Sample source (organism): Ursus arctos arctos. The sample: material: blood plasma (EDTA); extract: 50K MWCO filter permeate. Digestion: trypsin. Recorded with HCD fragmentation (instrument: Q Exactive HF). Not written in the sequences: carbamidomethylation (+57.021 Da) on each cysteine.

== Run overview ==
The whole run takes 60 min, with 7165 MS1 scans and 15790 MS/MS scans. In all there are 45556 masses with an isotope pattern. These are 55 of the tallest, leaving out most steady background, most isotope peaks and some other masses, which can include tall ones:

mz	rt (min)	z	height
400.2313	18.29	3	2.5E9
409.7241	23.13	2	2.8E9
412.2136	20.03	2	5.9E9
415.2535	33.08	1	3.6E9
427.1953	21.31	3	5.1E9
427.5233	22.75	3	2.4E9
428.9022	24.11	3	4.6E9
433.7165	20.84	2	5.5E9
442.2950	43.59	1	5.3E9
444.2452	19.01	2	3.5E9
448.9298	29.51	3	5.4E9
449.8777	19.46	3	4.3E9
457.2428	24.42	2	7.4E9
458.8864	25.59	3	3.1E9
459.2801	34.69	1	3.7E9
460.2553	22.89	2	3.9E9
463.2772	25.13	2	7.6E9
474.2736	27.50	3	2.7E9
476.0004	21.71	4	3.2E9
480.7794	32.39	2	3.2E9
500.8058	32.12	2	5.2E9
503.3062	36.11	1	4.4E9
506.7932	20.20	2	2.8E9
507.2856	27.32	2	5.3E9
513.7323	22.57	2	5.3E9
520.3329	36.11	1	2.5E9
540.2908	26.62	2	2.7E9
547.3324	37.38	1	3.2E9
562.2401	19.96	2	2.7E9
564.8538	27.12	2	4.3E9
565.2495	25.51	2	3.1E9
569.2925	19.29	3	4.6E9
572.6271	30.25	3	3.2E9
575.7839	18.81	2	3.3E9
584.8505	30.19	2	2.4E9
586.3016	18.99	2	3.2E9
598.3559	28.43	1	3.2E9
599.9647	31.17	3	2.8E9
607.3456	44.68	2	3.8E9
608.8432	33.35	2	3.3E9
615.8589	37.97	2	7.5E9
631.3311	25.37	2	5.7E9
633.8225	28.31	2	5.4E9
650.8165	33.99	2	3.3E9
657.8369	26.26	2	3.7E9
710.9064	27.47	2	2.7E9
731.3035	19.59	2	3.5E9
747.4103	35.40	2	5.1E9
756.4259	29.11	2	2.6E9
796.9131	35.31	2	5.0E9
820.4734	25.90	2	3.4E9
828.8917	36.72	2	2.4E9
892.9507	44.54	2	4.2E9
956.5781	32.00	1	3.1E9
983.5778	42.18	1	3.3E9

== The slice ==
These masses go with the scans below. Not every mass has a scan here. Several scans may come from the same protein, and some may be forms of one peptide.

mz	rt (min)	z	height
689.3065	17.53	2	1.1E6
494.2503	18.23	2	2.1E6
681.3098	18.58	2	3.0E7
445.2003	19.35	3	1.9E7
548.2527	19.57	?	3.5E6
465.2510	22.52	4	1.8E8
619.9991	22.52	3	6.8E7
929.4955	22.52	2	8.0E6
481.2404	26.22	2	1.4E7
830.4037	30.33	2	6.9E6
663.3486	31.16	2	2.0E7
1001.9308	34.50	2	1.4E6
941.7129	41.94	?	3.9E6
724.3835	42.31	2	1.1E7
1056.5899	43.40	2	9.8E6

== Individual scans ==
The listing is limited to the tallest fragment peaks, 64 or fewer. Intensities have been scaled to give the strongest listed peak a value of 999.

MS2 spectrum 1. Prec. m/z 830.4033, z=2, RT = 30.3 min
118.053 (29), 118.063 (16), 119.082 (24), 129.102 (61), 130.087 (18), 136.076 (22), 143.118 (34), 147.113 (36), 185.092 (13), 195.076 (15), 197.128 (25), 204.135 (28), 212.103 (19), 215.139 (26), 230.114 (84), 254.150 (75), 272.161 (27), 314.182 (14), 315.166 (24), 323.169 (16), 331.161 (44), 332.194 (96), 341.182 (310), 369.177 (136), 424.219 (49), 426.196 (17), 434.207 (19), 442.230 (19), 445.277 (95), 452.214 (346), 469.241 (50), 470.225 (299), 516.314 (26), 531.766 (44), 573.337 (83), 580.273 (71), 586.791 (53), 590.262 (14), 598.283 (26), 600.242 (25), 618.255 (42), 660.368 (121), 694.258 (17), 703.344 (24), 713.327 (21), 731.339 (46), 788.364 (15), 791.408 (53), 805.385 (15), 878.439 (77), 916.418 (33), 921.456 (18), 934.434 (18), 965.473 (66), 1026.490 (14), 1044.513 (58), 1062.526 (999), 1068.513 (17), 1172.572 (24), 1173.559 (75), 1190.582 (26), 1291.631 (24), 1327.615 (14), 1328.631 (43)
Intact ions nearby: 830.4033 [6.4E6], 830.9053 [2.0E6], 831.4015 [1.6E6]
Proposed peptide: KSDPYFSWDSLQGK via the M+2 peak, probability 0.75 or another sequence or form, probability 0.25
Labelled peaks: y1-H2O+ at 129.102; y1-NH3+ at 130.087; Imm-Y at 136.076; y1+ at 147.113; y2+ at 204.135; y3-H2O+ at 314.182; y3-NH3+ at 315.166; b3+ at 331.161; y3+ at 332.194; y4+ at 445.277; y8-NH3++ at 452.214; y12-NH3++ at 713.327

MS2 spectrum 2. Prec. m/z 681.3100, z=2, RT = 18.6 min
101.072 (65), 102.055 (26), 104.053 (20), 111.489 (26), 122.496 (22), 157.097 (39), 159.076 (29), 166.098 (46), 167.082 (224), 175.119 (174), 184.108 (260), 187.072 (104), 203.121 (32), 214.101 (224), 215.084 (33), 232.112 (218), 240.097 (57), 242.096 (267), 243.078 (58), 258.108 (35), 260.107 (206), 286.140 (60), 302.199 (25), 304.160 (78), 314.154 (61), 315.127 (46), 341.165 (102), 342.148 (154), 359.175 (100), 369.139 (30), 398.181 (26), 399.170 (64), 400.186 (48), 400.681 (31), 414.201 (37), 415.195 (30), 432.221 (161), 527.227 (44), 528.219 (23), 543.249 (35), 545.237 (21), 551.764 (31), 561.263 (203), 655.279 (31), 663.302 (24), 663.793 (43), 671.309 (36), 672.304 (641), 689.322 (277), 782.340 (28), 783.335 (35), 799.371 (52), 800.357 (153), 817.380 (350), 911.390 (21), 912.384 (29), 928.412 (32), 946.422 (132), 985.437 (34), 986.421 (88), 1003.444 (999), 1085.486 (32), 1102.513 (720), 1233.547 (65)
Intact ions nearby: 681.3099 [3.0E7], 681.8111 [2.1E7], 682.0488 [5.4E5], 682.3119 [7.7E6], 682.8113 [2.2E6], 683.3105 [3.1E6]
Proposed peptide: QMVGEQQEQER, probability 0.99
Labelled peaks: a1+ at 101.072; Imm-E at 102.055; Imm-M at 104.053; int(VG) at 157.097; int(GE-CO) at 159.076; y1+ at 175.119; int(GE) at 187.072; a2+ at 232.112; int(EQ-H2O) at 240.097; b2-H2O+ at 242.096; b2-NH3+ at 243.078; int(EQ) at 258.108; b2+ at 260.107; int(VGE) at 286.140; y2+ at 304.160; b3-H2O+ at 341.165; b3-NH3+ at 342.148; b3+ at 359.175; b4-NH3+ at 399.170; y6-H2O++ at 400.186; y6-NH3++ at 400.681; int(VGEQ) at 414.201; y3-NH3+ at 415.195; y3+ at 432.221; b5-H2O+ at 527.227; y4-H2O+ at 543.249; b5+ at 545.237; y9++ at 551.764; y4+ at 561.263; y5-H2O+ at 671.309; precursor-H2O++ at 672.304; y5+ at 689.322; y6-H2O+ at 799.371; y6-NH3+ at 800.357; y6+ at 817.380; b8-H2O+ at 912.384; y7-H2O+ at 928.412; y7+ at 946.422; y8-H2O+ at 985.437; y8-NH3+ at 986.421; y8+ at 1003.444; y9-NH3+ at 1085.486; y9+ at 1102.513; y10+ at 1233.547

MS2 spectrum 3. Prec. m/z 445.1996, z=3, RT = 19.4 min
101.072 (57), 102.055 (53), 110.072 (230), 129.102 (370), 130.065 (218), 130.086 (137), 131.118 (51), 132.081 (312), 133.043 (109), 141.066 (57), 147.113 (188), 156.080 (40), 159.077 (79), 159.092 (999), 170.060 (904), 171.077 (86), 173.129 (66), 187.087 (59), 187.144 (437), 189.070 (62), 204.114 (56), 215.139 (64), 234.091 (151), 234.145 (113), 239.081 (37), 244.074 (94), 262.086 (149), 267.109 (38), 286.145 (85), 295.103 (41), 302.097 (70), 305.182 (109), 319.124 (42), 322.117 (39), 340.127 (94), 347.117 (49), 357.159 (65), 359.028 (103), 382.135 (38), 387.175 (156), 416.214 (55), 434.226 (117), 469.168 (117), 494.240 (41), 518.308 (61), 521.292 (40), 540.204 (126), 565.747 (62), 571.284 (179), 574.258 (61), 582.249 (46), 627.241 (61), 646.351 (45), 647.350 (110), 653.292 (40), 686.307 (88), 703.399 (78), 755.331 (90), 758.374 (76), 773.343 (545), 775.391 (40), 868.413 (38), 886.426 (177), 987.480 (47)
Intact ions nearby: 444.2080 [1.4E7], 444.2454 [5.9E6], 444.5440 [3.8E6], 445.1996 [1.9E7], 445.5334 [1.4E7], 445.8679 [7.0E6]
Proposed peptide: WCTISDHEASK, probability 0.99
Labelled peaks: Imm-E at 102.055; Imm-H at 110.072; y1-H2O+ at 129.102; y1-NH3+ at 130.086; Imm-C(cam) at 133.043; int(AS-H2O) at 141.066; y1+ at 147.113; int(AS) at 159.077; Imm-W at 159.092; int(TI-CO) at 187.144; int(TI) at 215.139; int(CT-CO) at 234.091; y2+ at 234.145; int(CT-H2O) at 244.074; int(CT) at 262.086; int(HE) at 267.109; y5++ at 286.145; y3+ at 305.182; a2+ at 319.124; int(SDH-H2O) at 322.117; int(SDH) at 340.127; b2+ at 347.117; int(DHE) at 382.135; y7++ at 387.175; y4-H2O+ at 416.214; y4+ at 434.226; int(SDHE) at 469.168; y9++ at 494.240; y10-NH3++ at 565.747; y5+ at 571.284; y10++ at 574.258; y6+ at 686.307; y7-H2O+ at 755.331; y7+ at 773.343; y8-H2O+ at 868.413; y8+ at 886.426; y9+ at 987.480

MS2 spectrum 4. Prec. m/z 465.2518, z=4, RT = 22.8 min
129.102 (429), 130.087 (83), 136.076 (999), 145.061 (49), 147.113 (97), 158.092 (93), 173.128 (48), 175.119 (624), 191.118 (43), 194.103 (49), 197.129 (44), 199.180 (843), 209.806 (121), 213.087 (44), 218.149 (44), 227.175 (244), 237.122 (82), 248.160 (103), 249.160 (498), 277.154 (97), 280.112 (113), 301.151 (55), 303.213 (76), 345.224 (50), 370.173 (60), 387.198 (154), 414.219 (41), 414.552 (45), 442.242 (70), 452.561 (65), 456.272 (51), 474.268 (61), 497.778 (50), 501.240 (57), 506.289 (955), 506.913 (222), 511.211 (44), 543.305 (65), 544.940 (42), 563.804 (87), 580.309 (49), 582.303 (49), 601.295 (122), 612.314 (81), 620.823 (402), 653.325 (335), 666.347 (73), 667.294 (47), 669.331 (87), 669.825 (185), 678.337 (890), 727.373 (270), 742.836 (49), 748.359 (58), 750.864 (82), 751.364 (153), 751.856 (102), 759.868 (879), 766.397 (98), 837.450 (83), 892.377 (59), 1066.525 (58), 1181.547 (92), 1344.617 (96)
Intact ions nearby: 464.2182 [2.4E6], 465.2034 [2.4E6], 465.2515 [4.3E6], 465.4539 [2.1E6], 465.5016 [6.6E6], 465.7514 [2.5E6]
Proposed peptide: LLIYDNDKRPSGVPDR, probability 0.99
Labelled peaks: Imm-Y at 136.076; int(SG) at 145.061; y1-NH3+ at 158.092; y1+ at 175.119; y3++ at 194.103; int(VP) at 197.129; a2+ at 199.180; int(PD) at 213.087; b2+ at 227.175; int(IY-CO) at 249.160; int(IY) at 277.154; y3-NH3+ at 370.173; y3+ at 387.198; y11+++ at 414.219; y11+++ isotope at 414.552; y8++ at 442.242; y12+++ at 452.561; y9-NH3++ at 497.778; y9++ at 506.289; y13+++ at 506.913; y10++ at 563.804; y15+++ at 582.303; y6-H2O+ at 612.314; y11++ at 620.823; y12-H2O++ at 669.331; y12-NH3++ at 669.825; y12++ at 678.337; y7+ at 727.373; y13-H2O++ at 750.864; y13-NH3++ at 751.364; y13++ at 759.868

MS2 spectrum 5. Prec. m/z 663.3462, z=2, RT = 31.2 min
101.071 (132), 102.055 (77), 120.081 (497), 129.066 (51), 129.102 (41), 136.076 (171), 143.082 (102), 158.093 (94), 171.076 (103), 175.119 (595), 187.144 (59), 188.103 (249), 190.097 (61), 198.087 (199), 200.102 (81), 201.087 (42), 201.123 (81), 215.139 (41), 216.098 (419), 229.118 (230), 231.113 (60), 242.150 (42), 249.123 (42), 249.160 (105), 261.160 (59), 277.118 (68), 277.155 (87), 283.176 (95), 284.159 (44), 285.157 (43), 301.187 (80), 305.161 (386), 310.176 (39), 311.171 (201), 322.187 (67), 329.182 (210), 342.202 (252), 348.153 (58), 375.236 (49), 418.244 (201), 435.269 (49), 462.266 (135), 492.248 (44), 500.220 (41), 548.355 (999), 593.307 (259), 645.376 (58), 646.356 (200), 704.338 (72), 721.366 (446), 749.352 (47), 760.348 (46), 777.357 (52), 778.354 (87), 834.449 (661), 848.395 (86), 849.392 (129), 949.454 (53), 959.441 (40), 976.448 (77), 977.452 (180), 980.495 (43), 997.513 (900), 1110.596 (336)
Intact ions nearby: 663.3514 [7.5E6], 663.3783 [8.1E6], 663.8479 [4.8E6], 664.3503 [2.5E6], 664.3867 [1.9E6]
Proposed peptide: NTLYLQMN(deam)SLK, probability 0.85 or another sequence or form, probability 0.15
Labelled peaks: Imm-Q at 101.071; y1-H2O+ at 129.102; Imm-Y at 136.076; int(TL-CO) at 187.144; a2+ at 188.103; b2-H2O+ at 198.087; int(SL) at 201.123; int(TL) at 215.139; b2+ at 216.098; int(LY) at 277.155; a3+ at 301.187; b3-H2O+ at 311.171; b3+ at 329.182; y4+ at 462.266; b4+ at 492.248; y5+ at 593.307; y6-NH3+ at 704.338; y6+ at 721.366; y7+ at 834.449; y8-NH3+ at 980.495; y8+ at 997.513; y9+ at 1110.596

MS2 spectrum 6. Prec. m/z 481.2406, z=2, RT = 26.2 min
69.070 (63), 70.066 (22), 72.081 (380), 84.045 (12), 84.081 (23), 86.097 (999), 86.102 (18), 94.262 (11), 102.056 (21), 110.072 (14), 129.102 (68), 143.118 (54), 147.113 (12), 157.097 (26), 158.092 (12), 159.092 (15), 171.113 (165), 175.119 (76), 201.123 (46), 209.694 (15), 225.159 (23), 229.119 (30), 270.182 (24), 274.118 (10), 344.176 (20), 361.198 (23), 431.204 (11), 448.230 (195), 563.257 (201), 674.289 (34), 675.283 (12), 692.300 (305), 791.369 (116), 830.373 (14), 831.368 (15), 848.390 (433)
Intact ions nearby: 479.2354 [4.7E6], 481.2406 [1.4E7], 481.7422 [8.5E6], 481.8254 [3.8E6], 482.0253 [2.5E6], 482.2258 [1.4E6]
Proposed peptide: IGVEDSWR, probability 0.99
Labelled peaks: Imm-V at 72.081; Imm-E-H2O at 84.045; Imm-L/I at 86.097; Imm-E at 102.056; int(GV-CO) at 129.102; a2+ at 143.118; int(GV) at 157.097; y1-NH3+ at 158.092; Imm-W at 159.092; b2+ at 171.113; y1+ at 175.119; int(VE-CO) at 201.123; int(VE) at 229.119; b3+ at 270.182; int(SW) at 274.118; y2-NH3+ at 344.176; y2+ at 361.198; y3-NH3+ at 431.204; y3+ at 448.230; y4+ at 563.257; y5-H2O+ at 674.289; y5+ at 692.300; y6+ at 791.369; y7-H2O+ at 830.373; y7-NH3+ at 831.368; y7+ at 848.390

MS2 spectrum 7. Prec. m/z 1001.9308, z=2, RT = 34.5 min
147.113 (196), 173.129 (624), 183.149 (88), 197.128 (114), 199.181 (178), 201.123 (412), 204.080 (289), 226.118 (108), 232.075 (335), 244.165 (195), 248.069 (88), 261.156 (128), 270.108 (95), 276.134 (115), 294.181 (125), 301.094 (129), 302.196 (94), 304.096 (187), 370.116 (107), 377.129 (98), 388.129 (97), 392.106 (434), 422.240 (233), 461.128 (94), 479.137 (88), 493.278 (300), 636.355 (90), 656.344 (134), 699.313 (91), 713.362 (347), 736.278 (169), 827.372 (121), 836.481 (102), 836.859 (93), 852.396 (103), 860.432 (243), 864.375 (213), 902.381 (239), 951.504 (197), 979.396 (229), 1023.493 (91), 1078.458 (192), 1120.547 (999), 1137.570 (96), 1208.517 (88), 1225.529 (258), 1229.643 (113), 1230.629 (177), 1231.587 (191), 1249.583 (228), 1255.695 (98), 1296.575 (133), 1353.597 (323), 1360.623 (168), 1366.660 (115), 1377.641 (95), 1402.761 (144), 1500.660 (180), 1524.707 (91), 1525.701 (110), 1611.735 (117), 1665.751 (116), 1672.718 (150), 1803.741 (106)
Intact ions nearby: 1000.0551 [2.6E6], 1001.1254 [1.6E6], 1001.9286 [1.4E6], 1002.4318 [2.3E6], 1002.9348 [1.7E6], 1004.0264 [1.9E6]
Proposed peptide: CACSFQEPYFGYAGAFK, probability 0.99
Labelled peaks: y1+ at 147.113; a2+ at 204.080; b2+ at 232.075; int(CS) at 248.069; int(FQ) at 276.134; y2+ at 294.181; b3+ at 392.106; y4+ at 422.240; b4-H2O+ at 461.128; b4+ at 479.137; y5+ at 493.278; y6+ at 656.344; int(PYFGYA) at 699.313; y7+ at 713.362; y8+ at 860.432; y9+ at 1023.493; y10+ at 1120.547; y11-H2O+ at 1231.587; y11+ at 1249.583; y12-NH3+ at 1360.623; y12+ at 1377.641; y13+ at 1524.707; y13+ isotope at 1525.701; y14+ at 1611.735

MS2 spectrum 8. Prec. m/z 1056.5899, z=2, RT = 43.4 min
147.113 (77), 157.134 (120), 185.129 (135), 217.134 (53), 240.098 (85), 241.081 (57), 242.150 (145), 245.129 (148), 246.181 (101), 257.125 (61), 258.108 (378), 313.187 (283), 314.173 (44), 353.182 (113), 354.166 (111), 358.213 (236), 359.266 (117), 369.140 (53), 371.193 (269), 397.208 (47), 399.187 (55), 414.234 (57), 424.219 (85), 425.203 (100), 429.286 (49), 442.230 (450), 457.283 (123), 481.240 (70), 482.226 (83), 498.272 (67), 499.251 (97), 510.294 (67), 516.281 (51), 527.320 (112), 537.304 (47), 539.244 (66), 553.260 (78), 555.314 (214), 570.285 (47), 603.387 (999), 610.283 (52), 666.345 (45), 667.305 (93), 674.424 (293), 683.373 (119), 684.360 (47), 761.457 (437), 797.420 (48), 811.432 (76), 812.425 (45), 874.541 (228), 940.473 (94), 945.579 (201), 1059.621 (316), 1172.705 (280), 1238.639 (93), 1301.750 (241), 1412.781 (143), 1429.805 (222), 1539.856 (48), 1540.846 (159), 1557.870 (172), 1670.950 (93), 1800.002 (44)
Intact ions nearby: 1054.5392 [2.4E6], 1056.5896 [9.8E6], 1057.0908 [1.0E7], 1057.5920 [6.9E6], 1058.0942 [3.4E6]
Proposed peptide: ALQELQQELNALSAPFLVK, probability 0.99
Labelled peaks: y1+ at 147.113; a2+ at 157.134; b2+ at 185.129; int(PF-CO) at 217.134; int(QE-H2O) at 240.098; int(LQ) at 242.150; int(PF) at 245.129; y2+ at 246.181; int(QQ) at 257.125; int(QE) at 258.108; b3+ at 313.187; int(LQE-H2O) at 353.182; int(PFL) at 358.213; y3+ at 359.266; int(LQE) at 371.193; a4+ at 414.234; b4-H2O+ at 424.219; b4-NH3+ at 425.203; b4+ at 442.230; int(PFLV) at 457.283; int(QELQ) at 499.251; a5+ at 527.320; b5-H2O+ at 537.304; b5+ at 555.314; y5+ at 603.387; b6-NH3+ at 666.345; y6+ at 674.424; b6+ at 683.373; y7+ at 761.457; b7+ at 811.432; y8+ at 874.541; b8+ at 940.473; y9+ at 945.579; y10+ at 1059.621; y11+ at 1172.705; b11+ at 1238.639; y12+ at 1301.750; y13-NH3+ at 1412.781; y13+ at 1429.805; y14-H2O+ at 1539.856; y14-NH3+ at 1540.846; y14+ at 1557.870; y15+ at 1670.950; y16+ at 1800.002

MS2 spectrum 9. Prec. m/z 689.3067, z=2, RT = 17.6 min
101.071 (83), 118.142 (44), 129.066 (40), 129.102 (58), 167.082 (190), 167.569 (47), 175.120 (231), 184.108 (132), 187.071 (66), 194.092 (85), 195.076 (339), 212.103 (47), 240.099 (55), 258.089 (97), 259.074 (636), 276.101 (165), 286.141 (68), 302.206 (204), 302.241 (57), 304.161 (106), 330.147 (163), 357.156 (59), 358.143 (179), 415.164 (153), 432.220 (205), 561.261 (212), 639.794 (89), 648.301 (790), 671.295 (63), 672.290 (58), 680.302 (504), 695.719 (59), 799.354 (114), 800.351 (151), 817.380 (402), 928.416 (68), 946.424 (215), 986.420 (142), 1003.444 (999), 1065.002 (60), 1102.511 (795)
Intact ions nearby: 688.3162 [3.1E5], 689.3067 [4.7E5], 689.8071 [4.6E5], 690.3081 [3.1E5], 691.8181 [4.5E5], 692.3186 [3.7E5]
Compared with scan 2, the neutral mass is about 15.99 Da heavier. The peaks in common include scan 2's y1+, y2+, y3+, y4+, y6+, y7+, y8+ and y9+. Shifted by that mass: that scan's b2+ to 276.101.
Proposed peptide: QM(ox)VGEQQEQER, probability 0.99
Labelled peaks: a1+ at 101.071; y1+ at 175.120; int(GE) at 187.071; b2-CH4SO+ at 212.103; b2-H2O+ at 258.089; b2-NH3+ at 259.074; b2+ at 276.101; int(VGE) at 286.141; y2+ at 304.161; b3-H2O+ at 357.156; b3-NH3+ at 358.143; b4-NH3+ at 415.164; y3+ at 432.220; y4+ at 561.261; y5-NH3+ at 672.290; precursor-H2O++ at 680.302; y6-NH3+ at 800.351; y6+ at 817.380; y7-H2O+ at 928.416; y7+ at 946.424; y8-NH3+ at 986.420; y8+ at 1003.444; y9+ at 1102.511

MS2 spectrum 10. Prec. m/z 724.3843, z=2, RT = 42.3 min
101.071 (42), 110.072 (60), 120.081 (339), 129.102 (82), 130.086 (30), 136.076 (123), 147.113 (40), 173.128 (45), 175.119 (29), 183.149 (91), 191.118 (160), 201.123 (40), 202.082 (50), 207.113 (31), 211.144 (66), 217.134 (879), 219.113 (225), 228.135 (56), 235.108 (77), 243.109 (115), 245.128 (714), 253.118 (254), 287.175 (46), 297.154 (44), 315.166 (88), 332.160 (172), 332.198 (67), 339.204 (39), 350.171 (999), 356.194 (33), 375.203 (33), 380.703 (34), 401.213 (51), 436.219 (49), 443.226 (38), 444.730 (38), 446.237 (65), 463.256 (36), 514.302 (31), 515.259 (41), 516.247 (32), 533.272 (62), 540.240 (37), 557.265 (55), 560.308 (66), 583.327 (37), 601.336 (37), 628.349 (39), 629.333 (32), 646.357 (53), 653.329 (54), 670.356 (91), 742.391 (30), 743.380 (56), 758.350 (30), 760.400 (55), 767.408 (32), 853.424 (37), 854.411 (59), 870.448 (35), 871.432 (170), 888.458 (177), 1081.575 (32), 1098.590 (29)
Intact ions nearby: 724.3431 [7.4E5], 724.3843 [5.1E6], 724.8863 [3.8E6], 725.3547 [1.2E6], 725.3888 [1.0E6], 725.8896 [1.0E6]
Proposed peptide: AFLNSLNQPLPFS, probability 0.99
Labelled peaks: Imm-Q at 101.071; Imm-F at 120.081; int(SL-CO) at 173.128; int(PL-CO) at 183.149; a2+ at 191.118; int(SL) at 201.123; int(NS) at 202.082; int(PL) at 211.144; int(PF-CO) at 217.134; b2+ at 219.113; int(LN) at 228.135; y2-H2O+ at 235.108; int(NQ) at 243.109; int(PF) at 245.128; y2+ at 253.118; int(LNS-H2O) at 297.154; int(LNS) at 315.166; y3-H2O+ at 332.160; b3+ at 332.198; int(QPL) at 339.204; y3+ at 350.171; int(LNQ) at 356.194; int(FLN) at 375.203; int(SLNQ) at 443.226; b4+ at 446.237; y4+ at 463.256; b5-H2O+ at 515.259; b5-NH3+ at 516.247; b5+ at 533.272; y5+ at 560.308; b6-H2O+ at 628.349; b6-NH3+ at 629.333; b6+ at 646.357; y6-H2O+ at 670.356; b7-H2O+ at 742.391; b7-NH3+ at 743.380; b7+ at 760.400; b8-H2O+ at 870.448; b8-NH3+ at 871.432; b8+ at 888.458; b10-NH3+ at 1081.575; b10+ at 1098.590

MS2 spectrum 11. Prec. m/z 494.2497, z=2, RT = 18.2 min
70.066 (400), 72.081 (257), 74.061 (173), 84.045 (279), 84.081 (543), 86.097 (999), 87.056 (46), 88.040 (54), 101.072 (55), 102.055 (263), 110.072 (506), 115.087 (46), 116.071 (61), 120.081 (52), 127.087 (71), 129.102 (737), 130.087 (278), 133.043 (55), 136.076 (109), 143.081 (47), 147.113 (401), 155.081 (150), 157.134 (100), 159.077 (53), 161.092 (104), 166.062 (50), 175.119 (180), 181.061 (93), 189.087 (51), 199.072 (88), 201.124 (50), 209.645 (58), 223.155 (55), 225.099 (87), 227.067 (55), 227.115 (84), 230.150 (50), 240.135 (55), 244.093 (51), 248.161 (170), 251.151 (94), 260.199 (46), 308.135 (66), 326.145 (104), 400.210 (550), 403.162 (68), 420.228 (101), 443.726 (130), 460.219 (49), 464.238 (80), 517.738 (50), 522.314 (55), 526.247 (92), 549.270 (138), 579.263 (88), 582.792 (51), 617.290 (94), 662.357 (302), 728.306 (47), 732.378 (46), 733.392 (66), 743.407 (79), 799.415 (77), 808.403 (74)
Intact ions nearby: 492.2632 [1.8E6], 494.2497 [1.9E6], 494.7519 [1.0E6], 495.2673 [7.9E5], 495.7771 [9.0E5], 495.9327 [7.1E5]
Proposed peptide: TSHLECIK, probability 0.99
Labelled peaks: a1+ at 74.061; Imm-E-H2O at 84.045; Imm-K-NH3 at 84.081; Imm-L/I at 86.097; Imm-E at 102.055; Imm-H at 110.072; y1-H2O+ at 129.102; y1-NH3+ at 130.087; Imm-C(cam) at 133.043; y1+ at 147.113; a2+ at 161.092; b2+ at 189.087; int(HL-CO) at 223.155; int(SH) at 225.099; int(HL) at 251.151; y2+ at 260.199; b3-H2O+ at 308.135; b3+ at 326.145; y6++ at 400.210; int(LEC) at 403.162; y3+ at 420.228; y7++ at 443.726; y4+ at 549.270; y5+ at 662.357; b6+ at 728.306; y6+ at 799.415

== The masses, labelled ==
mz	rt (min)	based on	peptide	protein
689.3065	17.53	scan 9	QM(ox)VGEQQEQER	AHSP
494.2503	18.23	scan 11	TSHLECIK	Inhibitor of carbonic anhydrase isoform X1 (A0A384DI55)
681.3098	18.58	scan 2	QMVGEQQEQER	AHSP
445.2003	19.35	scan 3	WCTISDHEASK	Inhibitor of carbonic anhydrase isoform X1 (A0A384DI55)
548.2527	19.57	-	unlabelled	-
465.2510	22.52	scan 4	LLIYDNDKRPSGVPDR	Ig-like domain-containing protein (A0A452QHI1)
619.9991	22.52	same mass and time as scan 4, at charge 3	LLIYDNDKRPSGVPDR	Ig-like domain-containing protein (A0A452QHI1)
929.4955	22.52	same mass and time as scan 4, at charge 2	LLIYDNDKRPSGVPDR	Ig-like domain-containing protein (A0A452QHI1)
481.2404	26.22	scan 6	IGVEDSWR	Inhibitor of carbonic anhydrase isoform X1 (A0A384DI55)
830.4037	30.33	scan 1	KSDPYFSWDSLQGK via the M+2 peak (uncertain)	Inhibitor of carbonic anhydrase isoform X1 (A0A384DI55), if the peptide is right
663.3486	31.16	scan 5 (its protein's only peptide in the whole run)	NTLYLQMN(deam)SLK	Ig-like domain-containing protein (A0A452T3U3) (rests on one peptide)
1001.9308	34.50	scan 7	CACSFQEPYFGYAGAFK	Inhibitor of carbonic anhydrase isoform X1 (A0A384DI55)
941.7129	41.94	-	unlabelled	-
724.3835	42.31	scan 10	AFLNSLNQPLPFS	AHSP
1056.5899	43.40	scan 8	ALQELQQELNALSAPFLVK	AHSP

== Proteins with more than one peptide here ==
- Scans 2, 8, 9 and 10: 3 peptides of Alpha-hemoglobin-stabilizing protein (AHSP, A0A452R912, Ursus americanus). These scans cover residues 55-84 and 87-99 of its 99 residues.
- Scans 3, 6, 7 and 11: 4 peptides of Inhibitor of carbonic anhydrase isoform X1 (LOC103678998, A0A384DI55, Ursus maritimus). These scans cover residues 27-37, 62-69, 200-216 and 351-358 of its 699 residues. Scan 1 may belong here too.